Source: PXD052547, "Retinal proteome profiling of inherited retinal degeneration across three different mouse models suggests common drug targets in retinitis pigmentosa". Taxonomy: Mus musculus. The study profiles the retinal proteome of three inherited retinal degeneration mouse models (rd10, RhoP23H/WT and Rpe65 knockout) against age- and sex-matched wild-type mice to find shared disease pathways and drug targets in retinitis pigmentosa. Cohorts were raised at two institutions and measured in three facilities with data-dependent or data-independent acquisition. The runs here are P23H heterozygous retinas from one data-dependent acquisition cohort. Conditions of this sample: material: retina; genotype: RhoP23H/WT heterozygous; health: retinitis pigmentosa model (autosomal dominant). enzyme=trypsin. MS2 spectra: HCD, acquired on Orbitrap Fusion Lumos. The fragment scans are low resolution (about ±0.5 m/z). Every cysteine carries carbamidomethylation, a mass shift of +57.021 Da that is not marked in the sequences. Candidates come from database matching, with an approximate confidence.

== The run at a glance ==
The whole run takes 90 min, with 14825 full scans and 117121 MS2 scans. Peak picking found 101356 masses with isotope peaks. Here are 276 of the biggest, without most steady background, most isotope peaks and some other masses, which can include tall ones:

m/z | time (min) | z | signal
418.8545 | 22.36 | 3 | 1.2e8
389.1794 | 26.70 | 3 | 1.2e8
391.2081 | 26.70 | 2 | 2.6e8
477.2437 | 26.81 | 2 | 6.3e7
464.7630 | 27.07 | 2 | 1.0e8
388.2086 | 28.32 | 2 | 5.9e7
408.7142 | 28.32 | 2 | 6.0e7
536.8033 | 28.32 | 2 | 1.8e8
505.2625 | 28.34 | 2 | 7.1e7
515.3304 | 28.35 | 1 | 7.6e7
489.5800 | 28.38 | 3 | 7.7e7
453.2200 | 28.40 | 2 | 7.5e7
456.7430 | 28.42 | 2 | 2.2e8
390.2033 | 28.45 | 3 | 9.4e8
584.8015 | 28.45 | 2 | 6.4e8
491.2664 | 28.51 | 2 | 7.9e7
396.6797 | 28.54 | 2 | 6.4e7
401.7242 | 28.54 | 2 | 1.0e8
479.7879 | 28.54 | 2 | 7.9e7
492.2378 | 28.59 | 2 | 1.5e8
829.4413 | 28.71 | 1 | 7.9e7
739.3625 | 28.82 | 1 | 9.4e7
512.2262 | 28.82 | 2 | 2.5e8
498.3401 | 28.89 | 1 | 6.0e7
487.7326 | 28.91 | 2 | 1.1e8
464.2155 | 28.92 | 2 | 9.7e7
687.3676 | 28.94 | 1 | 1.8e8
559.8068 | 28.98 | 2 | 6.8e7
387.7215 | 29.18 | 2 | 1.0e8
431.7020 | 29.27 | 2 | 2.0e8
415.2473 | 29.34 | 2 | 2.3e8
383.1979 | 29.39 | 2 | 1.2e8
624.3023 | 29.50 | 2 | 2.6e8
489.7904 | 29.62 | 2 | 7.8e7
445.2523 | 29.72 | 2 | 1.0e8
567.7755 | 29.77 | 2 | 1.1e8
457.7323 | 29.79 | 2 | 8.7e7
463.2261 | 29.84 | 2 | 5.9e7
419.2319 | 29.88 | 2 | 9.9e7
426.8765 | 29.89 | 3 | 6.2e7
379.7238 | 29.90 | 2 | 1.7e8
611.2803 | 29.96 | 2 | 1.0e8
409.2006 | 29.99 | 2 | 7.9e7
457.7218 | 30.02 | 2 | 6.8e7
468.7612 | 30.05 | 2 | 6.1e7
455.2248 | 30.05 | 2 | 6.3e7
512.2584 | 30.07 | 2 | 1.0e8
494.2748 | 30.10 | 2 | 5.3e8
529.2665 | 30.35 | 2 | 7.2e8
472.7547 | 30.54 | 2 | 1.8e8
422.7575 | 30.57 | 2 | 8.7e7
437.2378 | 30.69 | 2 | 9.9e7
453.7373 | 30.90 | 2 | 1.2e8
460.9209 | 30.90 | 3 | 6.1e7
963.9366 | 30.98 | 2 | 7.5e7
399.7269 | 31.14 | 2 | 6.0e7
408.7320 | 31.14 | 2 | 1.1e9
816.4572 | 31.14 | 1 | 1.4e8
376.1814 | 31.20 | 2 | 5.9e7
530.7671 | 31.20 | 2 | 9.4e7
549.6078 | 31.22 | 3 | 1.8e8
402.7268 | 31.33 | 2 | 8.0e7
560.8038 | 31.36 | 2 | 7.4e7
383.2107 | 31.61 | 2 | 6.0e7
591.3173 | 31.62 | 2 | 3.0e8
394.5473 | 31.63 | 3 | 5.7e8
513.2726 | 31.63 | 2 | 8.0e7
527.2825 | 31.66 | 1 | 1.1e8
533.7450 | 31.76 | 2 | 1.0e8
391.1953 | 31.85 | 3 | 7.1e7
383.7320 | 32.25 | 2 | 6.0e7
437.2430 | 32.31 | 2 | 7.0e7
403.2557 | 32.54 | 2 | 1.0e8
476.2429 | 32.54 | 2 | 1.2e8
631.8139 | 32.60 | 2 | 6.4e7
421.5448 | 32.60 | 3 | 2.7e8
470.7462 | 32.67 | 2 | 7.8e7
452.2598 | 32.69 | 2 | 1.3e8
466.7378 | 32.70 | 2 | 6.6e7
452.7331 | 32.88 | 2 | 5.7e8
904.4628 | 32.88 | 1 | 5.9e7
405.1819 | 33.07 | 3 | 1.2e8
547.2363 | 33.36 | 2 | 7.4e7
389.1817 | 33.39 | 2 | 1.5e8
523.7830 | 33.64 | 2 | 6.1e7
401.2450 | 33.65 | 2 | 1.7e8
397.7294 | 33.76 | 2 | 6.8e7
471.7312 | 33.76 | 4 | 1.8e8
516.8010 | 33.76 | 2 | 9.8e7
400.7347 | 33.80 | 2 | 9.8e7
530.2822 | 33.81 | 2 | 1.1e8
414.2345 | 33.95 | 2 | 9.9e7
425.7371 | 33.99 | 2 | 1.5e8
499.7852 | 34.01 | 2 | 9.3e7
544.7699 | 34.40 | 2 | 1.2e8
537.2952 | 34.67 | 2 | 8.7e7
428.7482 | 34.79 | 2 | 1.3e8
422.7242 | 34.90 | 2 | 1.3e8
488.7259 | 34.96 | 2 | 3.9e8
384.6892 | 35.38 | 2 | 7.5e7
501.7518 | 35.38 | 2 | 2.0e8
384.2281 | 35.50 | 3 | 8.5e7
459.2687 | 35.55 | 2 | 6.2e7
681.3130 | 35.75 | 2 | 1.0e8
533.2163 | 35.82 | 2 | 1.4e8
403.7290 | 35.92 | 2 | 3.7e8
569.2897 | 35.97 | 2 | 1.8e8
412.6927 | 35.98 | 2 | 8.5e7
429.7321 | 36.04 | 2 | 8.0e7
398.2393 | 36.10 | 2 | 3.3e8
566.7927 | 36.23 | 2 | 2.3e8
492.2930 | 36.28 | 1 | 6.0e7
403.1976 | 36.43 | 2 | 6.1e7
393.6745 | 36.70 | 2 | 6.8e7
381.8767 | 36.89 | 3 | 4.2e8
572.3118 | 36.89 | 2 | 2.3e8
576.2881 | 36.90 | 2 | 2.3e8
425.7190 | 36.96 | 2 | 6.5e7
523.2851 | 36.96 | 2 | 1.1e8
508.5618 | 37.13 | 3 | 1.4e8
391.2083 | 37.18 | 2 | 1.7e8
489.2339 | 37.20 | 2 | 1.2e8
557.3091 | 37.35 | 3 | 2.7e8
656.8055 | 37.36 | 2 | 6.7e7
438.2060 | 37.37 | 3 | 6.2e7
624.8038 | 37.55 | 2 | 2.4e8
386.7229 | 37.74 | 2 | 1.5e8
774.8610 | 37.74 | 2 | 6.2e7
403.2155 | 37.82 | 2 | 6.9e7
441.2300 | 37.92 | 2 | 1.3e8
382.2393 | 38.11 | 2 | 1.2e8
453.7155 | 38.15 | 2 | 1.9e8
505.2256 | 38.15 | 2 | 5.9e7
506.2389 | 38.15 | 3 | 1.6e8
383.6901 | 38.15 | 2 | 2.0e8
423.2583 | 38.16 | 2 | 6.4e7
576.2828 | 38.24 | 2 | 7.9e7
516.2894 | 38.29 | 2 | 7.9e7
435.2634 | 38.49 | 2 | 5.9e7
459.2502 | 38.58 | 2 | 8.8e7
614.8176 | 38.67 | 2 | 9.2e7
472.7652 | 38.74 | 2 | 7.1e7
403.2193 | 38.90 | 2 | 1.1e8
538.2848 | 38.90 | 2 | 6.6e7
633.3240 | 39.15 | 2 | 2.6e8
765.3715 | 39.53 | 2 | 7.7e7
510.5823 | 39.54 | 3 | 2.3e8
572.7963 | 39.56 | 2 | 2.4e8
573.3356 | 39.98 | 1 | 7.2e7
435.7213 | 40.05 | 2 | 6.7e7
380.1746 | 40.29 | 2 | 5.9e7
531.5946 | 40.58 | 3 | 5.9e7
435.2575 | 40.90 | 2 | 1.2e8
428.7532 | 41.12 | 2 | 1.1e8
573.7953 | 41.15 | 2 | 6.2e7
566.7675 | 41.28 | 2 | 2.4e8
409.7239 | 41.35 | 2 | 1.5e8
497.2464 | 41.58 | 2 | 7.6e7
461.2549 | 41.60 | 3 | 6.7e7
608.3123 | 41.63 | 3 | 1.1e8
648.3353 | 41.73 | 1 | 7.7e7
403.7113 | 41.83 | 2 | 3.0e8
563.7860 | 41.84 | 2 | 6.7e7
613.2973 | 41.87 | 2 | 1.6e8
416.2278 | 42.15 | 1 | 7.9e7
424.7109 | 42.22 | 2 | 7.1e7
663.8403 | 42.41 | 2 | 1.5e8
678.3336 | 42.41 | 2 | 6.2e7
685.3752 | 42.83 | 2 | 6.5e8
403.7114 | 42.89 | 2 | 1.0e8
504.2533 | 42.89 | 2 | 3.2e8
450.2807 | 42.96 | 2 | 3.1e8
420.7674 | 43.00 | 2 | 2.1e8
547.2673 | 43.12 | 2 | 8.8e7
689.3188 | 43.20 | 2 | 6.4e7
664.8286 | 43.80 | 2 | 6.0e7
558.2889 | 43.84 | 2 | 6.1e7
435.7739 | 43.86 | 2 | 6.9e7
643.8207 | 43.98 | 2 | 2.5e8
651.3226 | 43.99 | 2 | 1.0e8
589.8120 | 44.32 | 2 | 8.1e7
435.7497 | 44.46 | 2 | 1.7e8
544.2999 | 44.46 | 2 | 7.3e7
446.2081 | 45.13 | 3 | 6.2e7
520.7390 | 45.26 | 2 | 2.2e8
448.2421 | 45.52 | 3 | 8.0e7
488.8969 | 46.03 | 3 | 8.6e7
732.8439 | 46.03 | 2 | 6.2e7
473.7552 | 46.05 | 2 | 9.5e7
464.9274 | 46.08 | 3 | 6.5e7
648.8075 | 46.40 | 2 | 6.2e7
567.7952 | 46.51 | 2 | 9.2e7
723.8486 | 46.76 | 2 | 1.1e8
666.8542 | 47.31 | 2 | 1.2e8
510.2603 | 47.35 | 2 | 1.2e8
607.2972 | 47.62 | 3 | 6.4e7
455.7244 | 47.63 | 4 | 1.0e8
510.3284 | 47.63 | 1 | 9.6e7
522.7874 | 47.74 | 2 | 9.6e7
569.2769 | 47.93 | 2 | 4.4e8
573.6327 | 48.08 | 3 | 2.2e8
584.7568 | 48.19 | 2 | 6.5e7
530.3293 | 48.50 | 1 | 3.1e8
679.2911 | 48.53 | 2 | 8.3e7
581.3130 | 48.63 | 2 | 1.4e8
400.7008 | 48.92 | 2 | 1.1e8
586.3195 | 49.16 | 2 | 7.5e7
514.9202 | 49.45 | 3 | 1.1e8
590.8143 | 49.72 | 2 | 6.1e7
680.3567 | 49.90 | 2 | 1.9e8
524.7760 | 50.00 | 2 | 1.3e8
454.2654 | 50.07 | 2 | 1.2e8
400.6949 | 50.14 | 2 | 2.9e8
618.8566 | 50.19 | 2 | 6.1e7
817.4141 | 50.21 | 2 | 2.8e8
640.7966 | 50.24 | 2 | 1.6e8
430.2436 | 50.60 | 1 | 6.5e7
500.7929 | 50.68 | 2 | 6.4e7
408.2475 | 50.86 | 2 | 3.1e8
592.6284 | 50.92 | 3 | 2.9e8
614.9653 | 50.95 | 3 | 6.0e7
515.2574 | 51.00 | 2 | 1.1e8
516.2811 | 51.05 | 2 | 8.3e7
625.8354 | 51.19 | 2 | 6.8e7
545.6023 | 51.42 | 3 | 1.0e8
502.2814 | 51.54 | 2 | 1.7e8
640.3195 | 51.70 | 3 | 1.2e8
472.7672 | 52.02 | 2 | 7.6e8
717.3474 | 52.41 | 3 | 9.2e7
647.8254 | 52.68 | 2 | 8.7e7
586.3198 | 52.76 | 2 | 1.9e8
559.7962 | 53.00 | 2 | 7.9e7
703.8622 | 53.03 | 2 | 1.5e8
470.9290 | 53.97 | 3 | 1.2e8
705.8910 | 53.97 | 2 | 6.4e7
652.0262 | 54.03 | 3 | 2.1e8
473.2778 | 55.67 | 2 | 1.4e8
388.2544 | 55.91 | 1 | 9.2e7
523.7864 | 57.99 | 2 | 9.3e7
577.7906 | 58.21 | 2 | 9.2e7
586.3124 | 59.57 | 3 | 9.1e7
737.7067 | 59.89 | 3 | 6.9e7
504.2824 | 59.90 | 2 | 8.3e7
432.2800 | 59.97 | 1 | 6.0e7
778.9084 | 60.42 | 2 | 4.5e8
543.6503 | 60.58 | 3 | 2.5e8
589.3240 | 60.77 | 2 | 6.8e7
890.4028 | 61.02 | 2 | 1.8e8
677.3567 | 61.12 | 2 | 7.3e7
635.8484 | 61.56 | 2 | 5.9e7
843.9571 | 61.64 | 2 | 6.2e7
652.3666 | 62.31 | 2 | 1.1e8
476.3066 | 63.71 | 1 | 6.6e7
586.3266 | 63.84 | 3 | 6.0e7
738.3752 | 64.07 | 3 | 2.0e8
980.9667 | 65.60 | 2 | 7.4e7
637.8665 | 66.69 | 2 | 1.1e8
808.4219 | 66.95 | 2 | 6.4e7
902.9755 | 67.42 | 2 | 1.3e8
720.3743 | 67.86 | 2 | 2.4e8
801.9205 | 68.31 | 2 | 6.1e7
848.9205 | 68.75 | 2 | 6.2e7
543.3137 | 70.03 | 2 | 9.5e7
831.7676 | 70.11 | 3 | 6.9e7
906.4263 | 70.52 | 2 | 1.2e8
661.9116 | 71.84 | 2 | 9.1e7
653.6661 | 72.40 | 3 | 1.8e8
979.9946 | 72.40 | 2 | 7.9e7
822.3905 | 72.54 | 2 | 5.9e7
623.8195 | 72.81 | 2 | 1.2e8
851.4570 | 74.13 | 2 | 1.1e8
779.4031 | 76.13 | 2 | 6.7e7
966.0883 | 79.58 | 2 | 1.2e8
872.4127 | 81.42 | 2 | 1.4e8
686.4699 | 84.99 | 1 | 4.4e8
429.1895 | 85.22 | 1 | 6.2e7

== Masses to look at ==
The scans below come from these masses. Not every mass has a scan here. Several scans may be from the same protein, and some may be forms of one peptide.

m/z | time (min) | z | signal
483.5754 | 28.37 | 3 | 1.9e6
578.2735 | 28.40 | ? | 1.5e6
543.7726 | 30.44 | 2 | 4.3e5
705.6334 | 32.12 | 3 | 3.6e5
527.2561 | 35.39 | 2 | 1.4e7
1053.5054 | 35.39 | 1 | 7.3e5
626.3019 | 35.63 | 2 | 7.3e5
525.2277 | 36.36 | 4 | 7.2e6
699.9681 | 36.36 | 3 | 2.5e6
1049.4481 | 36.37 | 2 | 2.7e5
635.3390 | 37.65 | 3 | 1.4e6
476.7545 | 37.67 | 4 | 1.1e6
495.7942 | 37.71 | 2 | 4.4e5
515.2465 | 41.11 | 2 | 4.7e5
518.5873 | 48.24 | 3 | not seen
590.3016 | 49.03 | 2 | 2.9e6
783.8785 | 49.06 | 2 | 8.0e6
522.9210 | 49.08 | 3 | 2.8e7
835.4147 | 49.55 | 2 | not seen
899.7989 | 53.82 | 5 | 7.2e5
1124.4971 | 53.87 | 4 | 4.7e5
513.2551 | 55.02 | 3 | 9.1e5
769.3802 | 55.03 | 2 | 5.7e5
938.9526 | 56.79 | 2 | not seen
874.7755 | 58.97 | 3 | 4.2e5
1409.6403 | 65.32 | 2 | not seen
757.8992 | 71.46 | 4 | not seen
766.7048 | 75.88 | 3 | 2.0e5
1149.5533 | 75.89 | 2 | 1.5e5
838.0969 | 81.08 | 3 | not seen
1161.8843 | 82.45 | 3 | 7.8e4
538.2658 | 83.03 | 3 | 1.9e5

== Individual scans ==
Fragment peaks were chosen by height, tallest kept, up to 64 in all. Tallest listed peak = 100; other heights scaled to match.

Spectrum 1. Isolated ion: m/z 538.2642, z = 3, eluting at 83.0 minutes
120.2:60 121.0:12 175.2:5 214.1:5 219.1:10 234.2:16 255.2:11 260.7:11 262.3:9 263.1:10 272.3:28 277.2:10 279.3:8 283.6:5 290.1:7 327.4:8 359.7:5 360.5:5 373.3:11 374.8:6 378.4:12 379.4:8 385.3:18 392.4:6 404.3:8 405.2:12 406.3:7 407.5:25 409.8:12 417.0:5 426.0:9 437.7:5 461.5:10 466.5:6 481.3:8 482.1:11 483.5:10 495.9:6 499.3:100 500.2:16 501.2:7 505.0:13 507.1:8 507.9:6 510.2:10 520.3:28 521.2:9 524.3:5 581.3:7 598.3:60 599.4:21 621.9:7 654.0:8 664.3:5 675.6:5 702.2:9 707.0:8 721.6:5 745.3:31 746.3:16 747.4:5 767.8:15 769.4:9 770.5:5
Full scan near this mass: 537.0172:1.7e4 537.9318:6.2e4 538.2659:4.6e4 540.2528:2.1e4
Top hit: NFDFEDVFVNIPR isolated at M+1
Estimated probability: 60%
Also possible: N(deam)FDFEDVFVNIPR [30%]
Source protein: NADH dehydrogenase [ubiquinone] 1 alpha subcomplex subunit 9, mitochondrial (Ndufa9, Q9DC69)
Ions assigned for the leading candidate: 120.2 = imm. F, 175.2 = y_1, 234.2 = a_2, 255.2 = y_2-NH3, 262.3 = b_2, 272.3 = y_2, 373.3 = y_6 2+, 385.3 = y_3, 481.3 = y_4-H2O, 499.3 = y_4, 500.2 = y_4 13C, 524.3 = b_4, 581.3 = y_5-NH3, 598.3 = y_5, 599.4 = y_5 13C, 745.3 = y_6, 746.3 = y_6 13C

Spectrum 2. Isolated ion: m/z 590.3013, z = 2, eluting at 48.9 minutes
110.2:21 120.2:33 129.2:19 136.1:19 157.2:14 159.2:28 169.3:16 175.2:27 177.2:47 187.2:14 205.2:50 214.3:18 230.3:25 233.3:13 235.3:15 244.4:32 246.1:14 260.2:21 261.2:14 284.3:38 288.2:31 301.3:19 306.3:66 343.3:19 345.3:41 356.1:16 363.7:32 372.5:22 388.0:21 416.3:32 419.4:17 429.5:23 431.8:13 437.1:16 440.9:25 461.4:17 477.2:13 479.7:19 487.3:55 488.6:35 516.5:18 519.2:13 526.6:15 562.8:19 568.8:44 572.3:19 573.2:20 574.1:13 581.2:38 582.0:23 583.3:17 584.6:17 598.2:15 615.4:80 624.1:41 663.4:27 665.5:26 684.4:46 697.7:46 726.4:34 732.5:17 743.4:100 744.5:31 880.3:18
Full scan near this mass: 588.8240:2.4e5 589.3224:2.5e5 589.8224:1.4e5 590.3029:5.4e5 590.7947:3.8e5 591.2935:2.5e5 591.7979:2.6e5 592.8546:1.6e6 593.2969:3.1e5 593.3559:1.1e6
Top hit: GFTMQQAAGLR
Estimated probability: 99%
Source protein: Retinaldehyde-binding protein 1 (Rlbp1, Q9Z275)
Ions assigned: 120.2 = imm. F, 157.2 = y_1-H2O, 175.2 = y_1, 177.2 = a_2, 187.2 = b_2-H2O, 205.2 = b_2, 244.4 = y_5 2+, 288.2 = y_2, 306.3 = b_3, 345.3 = y_3, 372.5 = y_7 2+, 416.3 = y_4, 437.1 = b_4, 487.3 = y_5, 488.6 = y_9 2+, 581.2 = prec-H2O 2+, 615.4 = y_6, 743.4 = y_7, 744.5 = y_7 13C

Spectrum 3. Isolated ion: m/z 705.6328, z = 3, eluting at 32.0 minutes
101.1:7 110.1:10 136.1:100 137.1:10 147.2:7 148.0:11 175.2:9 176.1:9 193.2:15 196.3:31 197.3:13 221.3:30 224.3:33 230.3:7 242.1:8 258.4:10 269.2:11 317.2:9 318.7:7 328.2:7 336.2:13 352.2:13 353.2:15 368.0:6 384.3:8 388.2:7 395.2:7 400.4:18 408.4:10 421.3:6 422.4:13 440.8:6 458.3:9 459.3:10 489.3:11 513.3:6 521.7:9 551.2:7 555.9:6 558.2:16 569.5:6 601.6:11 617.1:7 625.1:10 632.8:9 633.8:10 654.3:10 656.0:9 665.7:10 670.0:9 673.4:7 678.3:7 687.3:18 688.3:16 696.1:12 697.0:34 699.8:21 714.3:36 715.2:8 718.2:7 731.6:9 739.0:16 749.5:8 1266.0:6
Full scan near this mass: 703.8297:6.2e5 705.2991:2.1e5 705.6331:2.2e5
Top hit: YGDGGSTFQSTTGHCVHM(ox)R isolated at M+1
Estimated probability: 90%
Source protein: Heterogeneous nuclear ribonucleoprotein H (Hnrnph1, O35737)
Ions assigned: 110.1 = imm. H, 136.1 = imm. Y, 175.2 = y_1, 193.2 = a_2, 221.3 = b_2, 230.3 = y_3 2+, 269.2 = b_6 2+, 336.2 = b_3, 459.3 = y_3, 551.2 = b_11 2+, 555.9 = y_14 3+, 558.2 = y_4 or y_9 2+, 601.6 = y_10 2+, 665.7 = y_11 2+, 718.2 = y_5, 739.0 = y_12 2+

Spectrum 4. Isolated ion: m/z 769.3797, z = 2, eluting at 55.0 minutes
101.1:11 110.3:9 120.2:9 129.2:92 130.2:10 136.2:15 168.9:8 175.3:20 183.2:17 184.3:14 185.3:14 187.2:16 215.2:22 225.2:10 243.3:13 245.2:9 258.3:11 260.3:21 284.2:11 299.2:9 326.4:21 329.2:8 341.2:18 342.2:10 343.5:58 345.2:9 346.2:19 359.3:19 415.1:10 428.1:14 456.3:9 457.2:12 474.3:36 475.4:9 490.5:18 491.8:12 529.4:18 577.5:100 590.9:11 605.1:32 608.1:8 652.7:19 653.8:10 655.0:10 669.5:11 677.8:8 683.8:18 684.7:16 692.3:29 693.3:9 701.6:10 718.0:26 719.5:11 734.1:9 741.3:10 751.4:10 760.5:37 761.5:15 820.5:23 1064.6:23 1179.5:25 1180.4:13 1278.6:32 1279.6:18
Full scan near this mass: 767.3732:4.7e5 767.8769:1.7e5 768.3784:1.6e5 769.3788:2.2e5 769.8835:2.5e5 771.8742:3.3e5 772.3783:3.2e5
Top hit: KMVDMLQDSFPAR
Estimated probability: 99%
Source protein: Retinaldehyde-binding protein 1 (Rlbp1, Q9Z275)
Ions assigned: 101.1 = a_1, 120.2 = imm. F, 175.3 = y_1, 243.3 = b_2-NH3, 260.3 = b_2, 341.2 = b_3-H2O, 343.5 = y_3, 359.3 = b_3, 456.3 = b_4-H2O, 457.2 = b_4-NH3, 474.3 = b_4, 475.4 = b_4 13C, 490.5 = y_4, 577.5 = y_5, 605.1 = b_5, 692.3 = y_6, 693.3 = y_6 13C, 760.5 = prec-H2O 2+, 820.5 = y_7, 1064.6 = y_9, 1179.5 = y_10, 1180.4 = y_10 13C, 1278.6 = y_11, 1279.6 = y_11 13C

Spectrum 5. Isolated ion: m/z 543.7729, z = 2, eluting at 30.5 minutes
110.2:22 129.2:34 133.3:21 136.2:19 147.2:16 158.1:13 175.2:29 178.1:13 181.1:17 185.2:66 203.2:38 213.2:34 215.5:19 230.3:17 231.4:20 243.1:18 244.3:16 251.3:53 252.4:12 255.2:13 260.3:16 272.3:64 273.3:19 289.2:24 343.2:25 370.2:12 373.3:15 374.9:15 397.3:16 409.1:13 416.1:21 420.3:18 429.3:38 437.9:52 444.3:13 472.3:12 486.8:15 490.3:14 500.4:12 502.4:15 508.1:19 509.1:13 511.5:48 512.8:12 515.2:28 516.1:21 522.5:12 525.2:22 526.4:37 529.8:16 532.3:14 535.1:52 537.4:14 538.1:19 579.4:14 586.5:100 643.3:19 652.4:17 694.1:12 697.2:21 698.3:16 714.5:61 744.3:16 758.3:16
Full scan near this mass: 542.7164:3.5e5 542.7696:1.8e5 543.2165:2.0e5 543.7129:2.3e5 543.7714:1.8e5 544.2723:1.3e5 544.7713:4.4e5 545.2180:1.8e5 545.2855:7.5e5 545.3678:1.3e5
Top hit: LVCQGGEAPR
Estimated probability: 99%
Source protein: Egl nine homolog 1 (Egln1, Q91YE3)
Ions assigned: 158.1 = y_1-NH3, 175.2 = y_1, 185.2 = a_2, 213.2 = b_2, 255.2 = y_2-NH3, 272.3 = y_2, 343.2 = y_3, 373.3 = b_3, 437.9 = y_8 2+, 472.3 = y_4, 535.1 = prec-H2O 2+, 586.5 = y_6, 714.5 = y_7, 744.3 = b_7

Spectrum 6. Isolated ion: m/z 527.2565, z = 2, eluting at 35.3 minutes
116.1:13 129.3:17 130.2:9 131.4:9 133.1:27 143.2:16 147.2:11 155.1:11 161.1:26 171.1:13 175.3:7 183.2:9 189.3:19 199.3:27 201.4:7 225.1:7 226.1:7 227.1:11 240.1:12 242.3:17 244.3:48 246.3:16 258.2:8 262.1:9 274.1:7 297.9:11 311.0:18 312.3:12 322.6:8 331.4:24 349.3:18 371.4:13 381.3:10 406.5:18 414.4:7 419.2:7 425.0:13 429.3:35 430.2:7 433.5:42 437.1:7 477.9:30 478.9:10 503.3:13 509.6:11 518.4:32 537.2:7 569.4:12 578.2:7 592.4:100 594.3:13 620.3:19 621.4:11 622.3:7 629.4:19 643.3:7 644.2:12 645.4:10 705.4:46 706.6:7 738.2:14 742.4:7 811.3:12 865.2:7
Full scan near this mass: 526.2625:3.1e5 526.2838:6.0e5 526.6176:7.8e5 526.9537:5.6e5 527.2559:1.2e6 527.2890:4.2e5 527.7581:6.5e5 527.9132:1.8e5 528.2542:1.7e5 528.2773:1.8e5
Top hit: STCIYGGAPK
Estimated probability: 95%
Source protein: Probable ATP-dependent RNA helicase DDX17 (Ddx17, Q501J6) (or a close relative)
Ions assigned: 129.3 = y_1-H2O, 147.2 = y_1, 171.1 = b_2-H2O, 189.3 = b_2, 244.3 = y_2, 349.3 = b_3, 429.3 = y_5, 430.2 = y_5 13C, 433.5 = y_8 2+, 518.4 = prec-H2O 2+, 592.4 = y_6, 705.4 = y_7, 706.6 = y_7 13C

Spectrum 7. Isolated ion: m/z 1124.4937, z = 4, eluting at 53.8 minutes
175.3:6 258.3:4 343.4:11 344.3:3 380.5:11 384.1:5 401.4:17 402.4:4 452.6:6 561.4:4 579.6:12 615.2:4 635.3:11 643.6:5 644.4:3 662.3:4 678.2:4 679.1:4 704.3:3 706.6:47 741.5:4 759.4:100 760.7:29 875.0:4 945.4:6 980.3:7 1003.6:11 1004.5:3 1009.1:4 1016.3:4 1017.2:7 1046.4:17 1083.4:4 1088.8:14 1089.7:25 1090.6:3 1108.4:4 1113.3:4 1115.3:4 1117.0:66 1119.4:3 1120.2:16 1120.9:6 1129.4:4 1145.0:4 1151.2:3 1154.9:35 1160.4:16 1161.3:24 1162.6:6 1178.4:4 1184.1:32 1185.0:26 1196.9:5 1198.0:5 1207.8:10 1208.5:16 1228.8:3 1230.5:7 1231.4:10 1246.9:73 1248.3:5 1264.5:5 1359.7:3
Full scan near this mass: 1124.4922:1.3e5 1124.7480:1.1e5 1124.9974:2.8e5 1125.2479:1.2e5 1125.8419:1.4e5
Top hit: RADYEAPPQEAGVQCSCQHHAVWEEAQETLAADPTCPER isolated at M+1
Estimated probability: 70%
Also possible: RADYEAPPQEAGVQCSCQHHAVWEEAQ(deam)ETLAADPTCPER [10%]; something unlisted [20%]
Source protein: LBH domain containing 1 (Lbhd1, A0A087WPA0), if the peptide is right
Ions assigned for the leading candidate: 175.3 = y_1, 343.4 = b_3, 380.5 = y_6 2+, 401.4 = y_3, 561.4 = y_4, 579.6 = b_10 2+, 635.3 = b_5, 643.6 = b_12 2+, 662.3 = y_5, 706.6 = b_6, 741.5 = y_6-H2O, 759.4 = y_6, 945.4 = y_8, 1003.6 = b_26 3+, 1089.7 = y_28 3+, 1120.2 = prec-H2O 4+, 1160.4 = b_30 3+, 1161.3 = b_20 2+, 1184.1 = b_31 3+, 1207.8 = b_32 3+, 1228.8 = b_11, 1231.4 = y_32 3+, 1246.9 = b_22 2+, 1359.7 = y_12

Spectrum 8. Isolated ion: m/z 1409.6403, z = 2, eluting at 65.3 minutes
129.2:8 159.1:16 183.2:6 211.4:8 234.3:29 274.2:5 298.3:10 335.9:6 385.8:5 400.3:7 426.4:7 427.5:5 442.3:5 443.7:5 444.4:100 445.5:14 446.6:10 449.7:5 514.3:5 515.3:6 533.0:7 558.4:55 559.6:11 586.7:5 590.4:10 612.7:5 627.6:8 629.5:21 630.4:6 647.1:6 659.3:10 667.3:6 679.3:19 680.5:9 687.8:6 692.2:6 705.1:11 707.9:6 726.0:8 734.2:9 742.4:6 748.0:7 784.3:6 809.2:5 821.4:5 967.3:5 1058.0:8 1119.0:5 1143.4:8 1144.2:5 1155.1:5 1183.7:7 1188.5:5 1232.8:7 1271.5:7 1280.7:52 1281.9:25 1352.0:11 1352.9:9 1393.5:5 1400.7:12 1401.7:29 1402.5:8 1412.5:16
Top hit: DGSWSGDNPDSPWHPESPQLANPLSK
Estimated probability: 99%
Source protein: LBH domain containing 1 (Lbhd1, A0A087WPA0)
Ions assigned: 129.2 = y_1-H2O, 159.1 = imm. W, 234.3 = y_2, 426.4 = y_4-H2O, 444.4 = y_4, 445.5 = y_4 13C, 515.3 = b_5-H2O, 558.4 = y_5, 559.6 = y_5 13C, 590.4 = b_6, 629.5 = y_6, 630.4 = y_6 13C, 1183.7 = y_11, 1280.7 = y_12, 1281.9 = y_12 13C, 1400.7 = prec-H2O 2+, 1401.7 = b_13, 1402.5 = b_13 13C

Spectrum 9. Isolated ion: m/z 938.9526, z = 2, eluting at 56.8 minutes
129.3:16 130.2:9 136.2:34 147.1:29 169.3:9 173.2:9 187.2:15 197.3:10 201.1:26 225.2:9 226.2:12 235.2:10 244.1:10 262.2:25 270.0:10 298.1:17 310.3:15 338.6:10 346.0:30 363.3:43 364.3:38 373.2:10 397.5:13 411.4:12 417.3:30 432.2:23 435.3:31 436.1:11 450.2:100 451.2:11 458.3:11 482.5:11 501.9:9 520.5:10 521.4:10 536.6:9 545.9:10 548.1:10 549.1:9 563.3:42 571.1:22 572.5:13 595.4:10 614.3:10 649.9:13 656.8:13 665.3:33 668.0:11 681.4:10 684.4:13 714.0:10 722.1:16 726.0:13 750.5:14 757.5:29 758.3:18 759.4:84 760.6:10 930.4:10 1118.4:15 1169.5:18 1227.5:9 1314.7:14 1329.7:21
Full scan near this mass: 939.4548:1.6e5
Top hit: EAYALCHCLPVLSTDK
Estimated probability: 99%
Source protein: COP9 signalosome complex subunit 6 (Cops6, O88545)
Ions assigned: 136.2 = imm. Y, 147.1 = y_1, 173.2 = a_2, 201.1 = b_2, 244.1 = y_2-H2O, 262.2 = y_2, 363.3 = y_3, 417.3 = b_4-H2O, 432.2 = y_4-H2O, 435.3 = b_4, 436.1 = b_4 13C, 450.2 = y_4, 451.2 = y_4 13C, 548.1 = b_5, 563.3 = y_5, 665.3 = y_11 2+, 722.1 = y_12 2+, 757.5 = y_13 2+, 759.4 = y_7, 1118.4 = b_9, 1169.5 = y_10, 1314.7 = b_11, 1329.7 = y_11

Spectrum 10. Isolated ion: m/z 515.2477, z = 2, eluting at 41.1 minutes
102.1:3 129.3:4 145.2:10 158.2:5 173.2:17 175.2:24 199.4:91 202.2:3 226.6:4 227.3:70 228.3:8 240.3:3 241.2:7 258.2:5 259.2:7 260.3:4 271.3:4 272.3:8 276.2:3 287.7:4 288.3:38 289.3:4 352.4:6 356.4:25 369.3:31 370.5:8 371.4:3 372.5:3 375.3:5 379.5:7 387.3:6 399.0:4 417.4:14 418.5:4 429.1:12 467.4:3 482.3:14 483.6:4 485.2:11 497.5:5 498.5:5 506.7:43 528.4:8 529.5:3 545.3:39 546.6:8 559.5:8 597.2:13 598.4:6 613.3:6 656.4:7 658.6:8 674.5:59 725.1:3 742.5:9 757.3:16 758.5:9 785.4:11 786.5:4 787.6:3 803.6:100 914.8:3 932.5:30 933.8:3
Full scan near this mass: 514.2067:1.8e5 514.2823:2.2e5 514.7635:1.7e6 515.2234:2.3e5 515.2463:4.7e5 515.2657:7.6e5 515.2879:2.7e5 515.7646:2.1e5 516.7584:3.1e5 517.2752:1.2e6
Top hit: PEEEQELR
Estimated probability: 99%
Source protein: Retinaldehyde-binding protein 1 (Rlbp1, Q9Z275)
Ions assigned: 158.2 = y_1-NH3, 175.2 = y_1, 199.4 = a_2, 227.3 = b_2, 271.3 = y_2-NH3, 288.3 = y_2, 356.4 = b_3, 417.4 = y_3, 418.5 = y_3 13C, 467.4 = b_4-H2O, 485.2 = b_4, 506.7 = prec-H2O 2+, 528.4 = y_4-NH3, 529.5 = y_4-NH3 13C, 545.3 = y_4, 613.3 = b_5, 656.4 = y_5-H2O, 674.5 = y_5, 742.5 = b_6, 785.4 = y_6-H2O, 803.6 = y_6, 932.5 = y_7

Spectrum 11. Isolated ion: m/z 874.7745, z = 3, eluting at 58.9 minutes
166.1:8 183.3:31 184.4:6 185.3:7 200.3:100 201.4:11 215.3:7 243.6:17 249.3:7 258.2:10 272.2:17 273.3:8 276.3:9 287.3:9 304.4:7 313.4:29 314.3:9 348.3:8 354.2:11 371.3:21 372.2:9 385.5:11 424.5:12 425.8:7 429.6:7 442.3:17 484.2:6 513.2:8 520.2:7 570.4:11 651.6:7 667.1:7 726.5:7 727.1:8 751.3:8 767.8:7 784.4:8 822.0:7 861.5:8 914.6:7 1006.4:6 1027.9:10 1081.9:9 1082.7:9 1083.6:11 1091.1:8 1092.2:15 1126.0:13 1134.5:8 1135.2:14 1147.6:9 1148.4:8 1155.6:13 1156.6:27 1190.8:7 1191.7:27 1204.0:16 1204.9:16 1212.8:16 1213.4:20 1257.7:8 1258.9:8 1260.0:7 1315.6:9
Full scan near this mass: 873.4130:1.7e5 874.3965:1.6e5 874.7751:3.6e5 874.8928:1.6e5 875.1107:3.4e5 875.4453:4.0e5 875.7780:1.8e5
Top hit: AQLEQLTTK(carb)DHGPVFGPCSQLPR
Estimated probability: 85%
Also possible: something unlisted [15%]
Source protein: Retinaldehyde-binding protein 1 (Rlbp1, Q9Z275)
Ions assigned: 183.3 = b_2-NH3, 200.3 = b_2, 272.2 = y_2, 313.4 = b_3, 385.5 = y_3, 429.6 = y_7 2+, 442.3 = b_4, 513.2 = y_4, 570.4 = b_5, 726.5 = y_13 2+, 914.6 = y_8, 1091.1 = y_19 2+, 1155.6 = y_20 2+, 1257.7 = y_11, 1258.9 = y_11 13C

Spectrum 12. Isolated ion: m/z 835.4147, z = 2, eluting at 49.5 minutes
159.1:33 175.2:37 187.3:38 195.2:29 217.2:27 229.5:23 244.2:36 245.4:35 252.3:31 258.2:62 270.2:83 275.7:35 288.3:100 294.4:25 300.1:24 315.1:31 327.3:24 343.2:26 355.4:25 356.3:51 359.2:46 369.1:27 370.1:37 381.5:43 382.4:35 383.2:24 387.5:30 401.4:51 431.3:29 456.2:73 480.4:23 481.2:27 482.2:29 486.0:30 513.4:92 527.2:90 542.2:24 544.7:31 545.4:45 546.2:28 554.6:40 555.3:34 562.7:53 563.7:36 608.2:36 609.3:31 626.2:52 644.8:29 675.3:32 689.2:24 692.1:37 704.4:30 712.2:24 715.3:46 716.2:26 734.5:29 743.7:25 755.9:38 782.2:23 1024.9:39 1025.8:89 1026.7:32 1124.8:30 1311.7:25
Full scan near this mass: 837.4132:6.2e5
Top hit: ASEAGEVPFN(deam)HEILR
Estimated probability: 85%
Also possible: something unlisted [15%]
Source protein: COP9 signalosome complex subunit 6 (Cops6, O88545)
Ions assigned: 159.1 = b_2, 175.2 = y_1, 270.2 = y_2-H2O or b_3-H2O, 288.3 = y_2, 359.2 = b_4, 401.4 = y_3, 527.2 = b_6-H2O, 545.4 = b_6, 692.1 = y_12 2+ or b_13 2+, 1311.7 = y_11

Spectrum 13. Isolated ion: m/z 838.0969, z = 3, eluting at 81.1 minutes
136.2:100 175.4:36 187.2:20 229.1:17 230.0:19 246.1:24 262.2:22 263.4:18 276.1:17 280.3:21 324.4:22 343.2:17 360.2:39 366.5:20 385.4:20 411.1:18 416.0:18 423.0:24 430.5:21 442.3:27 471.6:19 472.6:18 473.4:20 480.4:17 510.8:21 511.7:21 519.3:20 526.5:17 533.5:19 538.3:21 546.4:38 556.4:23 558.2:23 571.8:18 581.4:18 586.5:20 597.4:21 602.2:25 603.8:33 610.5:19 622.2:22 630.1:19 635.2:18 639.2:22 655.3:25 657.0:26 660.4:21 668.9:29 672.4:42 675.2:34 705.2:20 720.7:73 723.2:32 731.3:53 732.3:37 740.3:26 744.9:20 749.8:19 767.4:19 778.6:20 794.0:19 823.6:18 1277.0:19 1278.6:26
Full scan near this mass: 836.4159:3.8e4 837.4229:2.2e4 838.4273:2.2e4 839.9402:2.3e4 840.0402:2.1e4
Top hit: APLLYEQYIGQYLTQEELNAR
Estimated probability: 95%
Source protein: Coiled-coil domain-containing protein 97 (Ccdc97, Q9DBT3)
Ions assigned: 136.2 = imm. Y, 175.4 = y_1, 229.1 = y_2-NH3, 246.1 = y_2, 343.2 = y_3-NH3, 360.2 = y_3, 473.4 = y_4, 546.4 = b_9 2+, 558.2 = b_5, 602.2 = y_5, 639.2 = b_11 2+, 720.7 = b_12 2+, 731.3 = y_6

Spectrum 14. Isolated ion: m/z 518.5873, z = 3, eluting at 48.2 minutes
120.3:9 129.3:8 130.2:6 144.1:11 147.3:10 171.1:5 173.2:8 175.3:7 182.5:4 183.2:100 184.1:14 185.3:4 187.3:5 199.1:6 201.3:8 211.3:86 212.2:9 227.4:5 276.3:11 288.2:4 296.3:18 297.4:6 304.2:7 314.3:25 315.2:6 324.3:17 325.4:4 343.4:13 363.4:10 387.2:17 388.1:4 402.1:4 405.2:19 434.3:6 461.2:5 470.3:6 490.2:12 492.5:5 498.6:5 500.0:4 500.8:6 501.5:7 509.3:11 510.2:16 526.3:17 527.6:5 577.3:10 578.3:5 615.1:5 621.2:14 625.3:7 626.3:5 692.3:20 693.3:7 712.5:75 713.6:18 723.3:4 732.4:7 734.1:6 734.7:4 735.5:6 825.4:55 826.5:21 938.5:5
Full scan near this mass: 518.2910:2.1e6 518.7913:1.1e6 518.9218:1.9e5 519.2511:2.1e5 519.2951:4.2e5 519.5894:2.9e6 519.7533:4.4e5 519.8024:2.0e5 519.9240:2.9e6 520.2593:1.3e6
Relative to scan 4, this peptide measures about 16.00 Da heavier. The peaks in common include that scan's y_5 and y_6. Shifted by that mass: that scan's b_5 to 621.2.
Top hit: KM(ox)VDMLQDSFPAR
Estimated probability: 55%
Also possible: KMVDM(ox)LQDSFPAR [35%]
Source protein: Retinaldehyde-binding protein 1 (Rlbp1, Q9Z275)
Ions assigned for the leading candidate: 490.2 = y_4 or b_4, 577.3 = y_5, 578.3 = y_5 13C, 621.2 = b_5, 692.3 = y_6, 693.3 = y_6 13C

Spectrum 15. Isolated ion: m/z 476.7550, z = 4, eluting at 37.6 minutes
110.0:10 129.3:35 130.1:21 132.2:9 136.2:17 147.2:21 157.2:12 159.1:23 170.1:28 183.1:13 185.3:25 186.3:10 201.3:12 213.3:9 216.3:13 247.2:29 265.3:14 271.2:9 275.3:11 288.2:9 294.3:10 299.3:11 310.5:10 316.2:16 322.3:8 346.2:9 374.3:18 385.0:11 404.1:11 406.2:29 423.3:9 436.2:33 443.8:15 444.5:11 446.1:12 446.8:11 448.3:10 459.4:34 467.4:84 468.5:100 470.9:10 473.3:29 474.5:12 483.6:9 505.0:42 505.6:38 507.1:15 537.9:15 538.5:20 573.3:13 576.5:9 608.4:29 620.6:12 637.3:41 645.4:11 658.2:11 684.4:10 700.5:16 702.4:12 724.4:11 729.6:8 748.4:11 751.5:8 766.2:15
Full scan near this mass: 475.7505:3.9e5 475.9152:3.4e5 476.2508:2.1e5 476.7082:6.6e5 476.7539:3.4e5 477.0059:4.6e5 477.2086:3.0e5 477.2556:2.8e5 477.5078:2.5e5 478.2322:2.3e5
Top hit: EYVIALHM(ox)TTAGKPTQK
Estimated probability: 95%
Source protein: Recoverin (Rcvrn, P34057)
Ions assigned: 110.0 = imm. H, 129.3 = y_1-H2O, 136.2 = imm. Y, 147.2 = y_1, 275.3 = y_2, 467.4 = y_13 3+, 473.3 = y_4, 474.5 = y_4 13C, 537.9 = b_9 2+, 608.4 = y_11 2+, 700.5 = y_13 2+, 729.6 = y_7

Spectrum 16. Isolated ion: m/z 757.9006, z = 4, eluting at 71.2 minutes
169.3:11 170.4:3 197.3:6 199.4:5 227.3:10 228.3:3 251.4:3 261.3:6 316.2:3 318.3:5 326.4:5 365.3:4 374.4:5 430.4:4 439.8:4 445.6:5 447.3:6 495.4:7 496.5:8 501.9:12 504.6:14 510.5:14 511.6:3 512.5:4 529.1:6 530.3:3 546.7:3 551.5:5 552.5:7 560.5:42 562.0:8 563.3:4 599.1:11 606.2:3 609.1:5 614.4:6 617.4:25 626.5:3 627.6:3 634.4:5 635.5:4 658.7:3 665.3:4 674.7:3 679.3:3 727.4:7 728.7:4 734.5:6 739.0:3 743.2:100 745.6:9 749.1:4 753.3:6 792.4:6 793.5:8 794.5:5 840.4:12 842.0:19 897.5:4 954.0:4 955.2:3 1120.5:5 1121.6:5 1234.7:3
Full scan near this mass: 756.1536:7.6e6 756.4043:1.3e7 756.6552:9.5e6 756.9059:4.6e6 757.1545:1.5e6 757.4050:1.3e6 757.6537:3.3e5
Top hit: no confident match

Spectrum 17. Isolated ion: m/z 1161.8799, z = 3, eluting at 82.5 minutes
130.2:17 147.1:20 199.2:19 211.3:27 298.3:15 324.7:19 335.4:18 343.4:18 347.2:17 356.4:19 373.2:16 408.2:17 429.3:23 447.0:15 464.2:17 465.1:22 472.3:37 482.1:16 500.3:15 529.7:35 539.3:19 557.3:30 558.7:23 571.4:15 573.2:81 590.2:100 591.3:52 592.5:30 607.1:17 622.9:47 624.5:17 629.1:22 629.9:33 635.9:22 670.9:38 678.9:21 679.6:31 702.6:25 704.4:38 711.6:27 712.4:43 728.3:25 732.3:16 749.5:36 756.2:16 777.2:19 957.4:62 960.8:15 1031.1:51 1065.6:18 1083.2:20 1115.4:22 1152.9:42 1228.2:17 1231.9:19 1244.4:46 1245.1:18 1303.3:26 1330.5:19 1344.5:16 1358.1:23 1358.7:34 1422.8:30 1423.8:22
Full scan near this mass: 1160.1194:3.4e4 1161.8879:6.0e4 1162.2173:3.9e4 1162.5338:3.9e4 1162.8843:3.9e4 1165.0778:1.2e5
Top hit: SDLRPGSTMEAVLPIMSQFPEIETCVECSAK isolated at M+1
Estimated probability: 85%
Also possible: something unlisted [15%]
Source protein: Mitochondrial Rho GTPase 2 (Rhot2, Q8JZN7)
Ions assigned: 130.2 = y_1-NH3, 147.1 = y_1, 347.2 = y_6 2+, 408.2 = b_8 2+, 465.1 = y_4, 472.3 = b_4, 573.2 = b_11 2+, 622.9 = b_12 2+, 679.6 = b_13 2+, 728.3 = b_14 2+, 957.4 = b_18 2+, 1031.1 = b_19 2+, 1244.4 = b_12, 1422.8 = y_12, 1423.8 = y_12 13C

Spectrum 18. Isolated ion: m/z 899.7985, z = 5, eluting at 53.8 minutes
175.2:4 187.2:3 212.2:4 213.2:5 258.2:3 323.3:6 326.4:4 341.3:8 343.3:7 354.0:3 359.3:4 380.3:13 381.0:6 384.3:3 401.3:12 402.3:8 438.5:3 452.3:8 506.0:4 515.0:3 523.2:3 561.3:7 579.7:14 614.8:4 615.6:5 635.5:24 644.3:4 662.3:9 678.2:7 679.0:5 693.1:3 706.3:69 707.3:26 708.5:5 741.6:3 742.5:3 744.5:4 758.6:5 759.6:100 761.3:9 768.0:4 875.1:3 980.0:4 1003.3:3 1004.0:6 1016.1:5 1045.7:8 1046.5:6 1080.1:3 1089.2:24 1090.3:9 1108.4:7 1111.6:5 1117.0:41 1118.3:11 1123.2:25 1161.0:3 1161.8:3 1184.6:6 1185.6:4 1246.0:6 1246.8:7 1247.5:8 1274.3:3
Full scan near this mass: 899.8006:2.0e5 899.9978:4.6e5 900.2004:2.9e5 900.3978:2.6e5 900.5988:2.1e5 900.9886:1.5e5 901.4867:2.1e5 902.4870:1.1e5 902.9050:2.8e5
Top hit: RADYEAPPQEAGVQCSCQHHAVWEEAQETLAADPTCPER isolated at M+1
Estimated probability: 80%
Also possible: something unlisted [20%]
Source protein: LBH domain containing 1 (Lbhd1, A0A087WPA0), if the peptide is right
Ions assigned: 175.2 = y_1, 343.3 = b_3, 380.3 = y_6 2+, 384.3 = y_3-NH3, 401.3 = y_3, 561.3 = y_4, 579.7 = b_10 2+, 635.5 = b_5, 644.3 = y_5-H2O, 662.3 = y_5, 693.1 = b_13 2+, 706.3 = b_6, 707.3 = b_6 13C, 742.5 = y_6-NH3, 759.6 = y_6, 1089.2 = b_28 3+, 1111.6 = y_10-H2O, 1161.8 = b_20 2+, 1246.8 = b_22 2+

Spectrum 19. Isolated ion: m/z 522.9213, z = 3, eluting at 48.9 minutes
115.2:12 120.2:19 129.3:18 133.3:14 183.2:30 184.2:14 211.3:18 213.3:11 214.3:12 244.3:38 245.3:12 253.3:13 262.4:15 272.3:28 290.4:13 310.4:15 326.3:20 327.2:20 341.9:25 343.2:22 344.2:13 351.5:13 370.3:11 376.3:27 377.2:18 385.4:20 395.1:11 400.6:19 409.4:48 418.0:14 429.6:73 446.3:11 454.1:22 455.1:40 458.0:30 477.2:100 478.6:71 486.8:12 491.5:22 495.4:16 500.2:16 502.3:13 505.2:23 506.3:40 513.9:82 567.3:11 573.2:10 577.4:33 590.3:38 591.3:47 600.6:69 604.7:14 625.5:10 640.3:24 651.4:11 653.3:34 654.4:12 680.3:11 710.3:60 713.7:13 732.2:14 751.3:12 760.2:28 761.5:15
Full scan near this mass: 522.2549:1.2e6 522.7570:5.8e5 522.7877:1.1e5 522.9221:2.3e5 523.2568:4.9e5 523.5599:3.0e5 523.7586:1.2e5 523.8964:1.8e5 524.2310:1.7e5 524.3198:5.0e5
Relative to scan 11, this peptide measures about 1055.56 Da lighter. The peaks in common include that scan's y_2, y_3 and y_7 2+.
Top hit: DHGPVFGPCSQLPR
Estimated probability: 99%
Source protein: Retinaldehyde-binding protein 1 (Rlbp1, Q9Z275)
Ions assigned: 120.2 = imm. F, 272.3 = y_2, 327.2 = b_6 2+, 385.4 = y_3, 429.6 = y_7 2+, 458.0 = y_8 2+, 506.3 = b_5, 600.6 = y_5, 653.3 = b_6, 654.4 = b_6 13C, 710.3 = b_7, 760.2 = y_6

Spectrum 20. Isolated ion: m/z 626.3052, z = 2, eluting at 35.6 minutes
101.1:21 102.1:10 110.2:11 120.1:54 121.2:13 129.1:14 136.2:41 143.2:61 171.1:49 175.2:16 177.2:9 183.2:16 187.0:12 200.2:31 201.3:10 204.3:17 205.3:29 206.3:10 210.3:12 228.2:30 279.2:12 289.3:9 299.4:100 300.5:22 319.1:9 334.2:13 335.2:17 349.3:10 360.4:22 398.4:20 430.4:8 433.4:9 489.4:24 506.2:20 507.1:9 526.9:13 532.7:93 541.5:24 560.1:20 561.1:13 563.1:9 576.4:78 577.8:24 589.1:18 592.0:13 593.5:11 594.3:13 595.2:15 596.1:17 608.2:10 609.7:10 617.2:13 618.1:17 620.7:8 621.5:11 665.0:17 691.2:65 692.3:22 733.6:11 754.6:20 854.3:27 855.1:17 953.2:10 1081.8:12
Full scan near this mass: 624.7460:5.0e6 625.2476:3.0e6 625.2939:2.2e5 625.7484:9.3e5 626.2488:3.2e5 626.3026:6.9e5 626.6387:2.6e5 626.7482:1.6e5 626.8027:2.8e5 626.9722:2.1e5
Top hit: AVQVYDSEANR
Estimated probability: 99%
Source protein: Kelch-like protein 36 (Klhl36, Q8R124)
Ions assigned: 136.2 = imm. Y, 143.2 = a_2, 171.1 = b_2, 175.2 = y_1, 289.3 = y_2, 299.4 = b_3, 360.4 = y_3, 398.4 = b_4, 489.4 = y_4, 541.5 = y_9 2+, 576.4 = y_5, 691.2 = y_6, 692.3 = y_6 13C, 854.3 = y_7, 855.1 = y_7 13C

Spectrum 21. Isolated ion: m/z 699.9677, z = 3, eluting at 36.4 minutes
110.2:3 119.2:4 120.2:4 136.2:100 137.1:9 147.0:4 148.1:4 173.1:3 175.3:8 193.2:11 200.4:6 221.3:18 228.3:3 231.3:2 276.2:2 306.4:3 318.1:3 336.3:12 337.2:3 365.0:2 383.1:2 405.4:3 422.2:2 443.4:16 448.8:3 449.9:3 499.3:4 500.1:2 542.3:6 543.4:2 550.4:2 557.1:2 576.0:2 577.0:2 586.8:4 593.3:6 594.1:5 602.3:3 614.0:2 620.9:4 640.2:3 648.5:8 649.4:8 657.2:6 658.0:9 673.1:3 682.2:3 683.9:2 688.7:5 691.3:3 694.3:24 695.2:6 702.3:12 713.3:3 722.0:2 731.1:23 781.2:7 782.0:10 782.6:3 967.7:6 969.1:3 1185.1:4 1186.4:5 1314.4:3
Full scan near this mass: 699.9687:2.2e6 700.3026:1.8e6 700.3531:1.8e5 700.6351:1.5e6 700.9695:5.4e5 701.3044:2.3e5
Top hit: YGDGGSTFQSTTGHCVHMR
Estimated probability: 99%
Source protein: Heterogeneous nuclear ribonucleoprotein H (Hnrnph1, O35737)
Ions assigned: 110.2 = imm. H, 136.2 = imm. Y, 175.3 = y_1, 193.2 = a_2, 221.3 = b_2, 306.4 = y_2, 318.1 = b_3-H2O, 336.3 = b_3, 443.4 = y_3, 648.5 = y_11-H2O 2+, 694.3 = prec-H2O 3+, 702.3 = y_5, 731.1 = y_12 2+

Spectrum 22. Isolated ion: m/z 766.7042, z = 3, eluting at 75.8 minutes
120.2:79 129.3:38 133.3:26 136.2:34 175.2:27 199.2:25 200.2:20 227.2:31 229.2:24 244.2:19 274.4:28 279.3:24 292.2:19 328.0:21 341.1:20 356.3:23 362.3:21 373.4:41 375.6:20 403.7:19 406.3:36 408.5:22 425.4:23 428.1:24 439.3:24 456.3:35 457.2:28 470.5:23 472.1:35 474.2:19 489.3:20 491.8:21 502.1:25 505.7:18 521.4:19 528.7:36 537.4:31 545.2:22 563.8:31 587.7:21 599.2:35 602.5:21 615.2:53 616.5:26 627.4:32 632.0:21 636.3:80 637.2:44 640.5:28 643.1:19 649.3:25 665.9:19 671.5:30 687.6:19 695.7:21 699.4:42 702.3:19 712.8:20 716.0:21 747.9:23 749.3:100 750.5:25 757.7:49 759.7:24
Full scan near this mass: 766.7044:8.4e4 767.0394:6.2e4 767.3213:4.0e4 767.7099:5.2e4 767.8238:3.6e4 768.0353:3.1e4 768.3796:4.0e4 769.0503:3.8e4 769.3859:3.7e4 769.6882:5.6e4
Top hit: LLENEETQIN(deam)GFCIVENFK
Estimated probability: 85%
Also possible: LLENEETQ(deam)INGFCIVENFK [5%]
Source protein: Retinaldehyde-binding protein 1 (Rlbp1, Q9Z275)
Ions assigned for the leading candidate: 120.2 = imm. F, 199.2 = a_2, 227.2 = b_2, 356.3 = b_3, 537.4 = y_4, 599.2 = b_5, 615.2 = y_10 2+, 636.3 = y_5, 637.2 = y_5 13C, 671.5 = y_11 2+, 695.7 = b_12 2+, 749.3 = y_6

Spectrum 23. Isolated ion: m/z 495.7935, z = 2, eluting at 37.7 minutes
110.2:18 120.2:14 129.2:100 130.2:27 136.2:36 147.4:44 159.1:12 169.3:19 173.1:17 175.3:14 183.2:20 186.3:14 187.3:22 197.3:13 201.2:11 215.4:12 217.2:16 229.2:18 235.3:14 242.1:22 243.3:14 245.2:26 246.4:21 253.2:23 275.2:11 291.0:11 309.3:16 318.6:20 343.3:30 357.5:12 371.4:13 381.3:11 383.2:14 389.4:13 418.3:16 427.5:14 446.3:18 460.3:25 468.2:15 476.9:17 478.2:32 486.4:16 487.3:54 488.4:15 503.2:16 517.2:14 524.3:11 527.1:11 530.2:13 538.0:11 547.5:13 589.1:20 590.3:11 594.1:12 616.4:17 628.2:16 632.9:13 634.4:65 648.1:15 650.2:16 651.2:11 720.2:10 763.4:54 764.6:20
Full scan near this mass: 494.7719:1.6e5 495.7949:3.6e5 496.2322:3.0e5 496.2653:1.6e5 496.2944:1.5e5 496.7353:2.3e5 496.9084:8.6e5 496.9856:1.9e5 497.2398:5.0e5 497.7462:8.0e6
Top hit: KVLFCPVK
Estimated probability: 99%
Source protein: SUMO-activating enzyme subunit 1 (Sae1, Q9R1T2)
Ions assigned: 120.2 = imm. F, 129.2 = y_1-H2O, 147.4 = y_1, 343.3 = y_3, 487.3 = prec-H2O 2+, 503.2 = y_4, 763.4 = y_6, 764.6 = y_6 13C

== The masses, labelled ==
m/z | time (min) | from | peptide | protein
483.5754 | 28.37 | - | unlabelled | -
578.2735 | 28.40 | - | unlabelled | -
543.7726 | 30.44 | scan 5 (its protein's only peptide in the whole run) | LVCQGGEAPR | Egln1 (rests on one peptide)
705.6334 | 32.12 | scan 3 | YGDGGSTFQSTTGHCVHM(ox)R isolated at M+1 | Hnrnph1
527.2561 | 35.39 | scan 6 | STCIYGGAPK | Ddx17 (or a close relative)
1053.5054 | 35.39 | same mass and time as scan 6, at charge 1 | STCIYGGAPK | Ddx17 (or a close relative)
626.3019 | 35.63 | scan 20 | AVQVYDSEANR | Klhl36
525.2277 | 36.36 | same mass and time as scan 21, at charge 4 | YGDGGSTFQSTTGHCVHMR | Hnrnph1
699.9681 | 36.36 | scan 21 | YGDGGSTFQSTTGHCVHMR | Hnrnph1
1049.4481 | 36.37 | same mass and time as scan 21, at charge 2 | YGDGGSTFQSTTGHCVHMR | Hnrnph1
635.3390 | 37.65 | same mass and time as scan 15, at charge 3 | EYVIALHM(ox)TTAGKPTQK | Rcvrn
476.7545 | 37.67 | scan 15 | EYVIALHM(ox)TTAGKPTQK | Rcvrn
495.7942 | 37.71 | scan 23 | KVLFCPVK | Sae1
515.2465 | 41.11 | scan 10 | PEEEQELR | Rlbp1
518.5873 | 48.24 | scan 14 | KM(ox)VDMLQDSFPAR (site uncertain) | Rlbp1
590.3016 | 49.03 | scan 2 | GFTMQQAAGLR | Rlbp1
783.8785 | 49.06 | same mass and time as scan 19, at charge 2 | DHGPVFGPCSQLPR | Rlbp1
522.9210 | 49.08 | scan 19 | DHGPVFGPCSQLPR | Rlbp1
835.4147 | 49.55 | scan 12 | ASEAGEVPFN(deam)HEILR | Cops6
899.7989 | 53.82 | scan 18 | RADYEAPPQEAGVQCSCQHHAVWEEAQETLAADPTCPER isolated at M+1 (uncertain) | Lbhd1, if the peptide is right
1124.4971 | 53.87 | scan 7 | RADYEAPPQEAGVQCSCQHHAVWEEAQETLAADPTCPER isolated at M+1 (uncertain) | Lbhd1, if the peptide is right
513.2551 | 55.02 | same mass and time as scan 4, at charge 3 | KMVDMLQDSFPAR | Rlbp1
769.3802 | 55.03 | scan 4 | KMVDMLQDSFPAR | Rlbp1
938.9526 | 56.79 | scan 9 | EAYALCHCLPVLSTDK | Cops6
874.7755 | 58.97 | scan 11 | AQLEQLTTK(carb)DHGPVFGPCSQLPR | Rlbp1
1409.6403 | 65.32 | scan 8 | DGSWSGDNPDSPWHPESPQLANPLSK | Lbhd1
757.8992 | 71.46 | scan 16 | unlabelled | -
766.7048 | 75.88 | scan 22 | LLENEETQIN(deam)GFCIVENFK (site uncertain) | Rlbp1
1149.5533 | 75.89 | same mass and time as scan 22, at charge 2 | LLENEETQIN(deam)GFCIVENFK (site uncertain) | Rlbp1
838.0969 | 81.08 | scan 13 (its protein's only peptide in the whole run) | APLLYEQYIGQYLTQEELNAR | Ccdc97 (rests on one peptide)
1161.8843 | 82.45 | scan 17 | SDLRPGSTMEAVLPIMSQFPEIETCVECSAK isolated at M+1 | Rhot2
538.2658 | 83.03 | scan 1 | NFDFEDVFVNIPR isolated at M+1 (uncertain) | Ndufa9

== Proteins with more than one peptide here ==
- Scans 2, 4, 10, 11, 14, 19 and 22: 6 peptides of Retinaldehyde-binding protein 1 (Rlbp1, Q9Z275). These scans cover residues 12-42, 187-216 and 222-234 of its 317 residues.
- Scans 9 and 12: 2 peptides of COP9 signalosome complex subunit 6 (Cops6, O88545). These scans cover residues 241-271 of its 324 residues.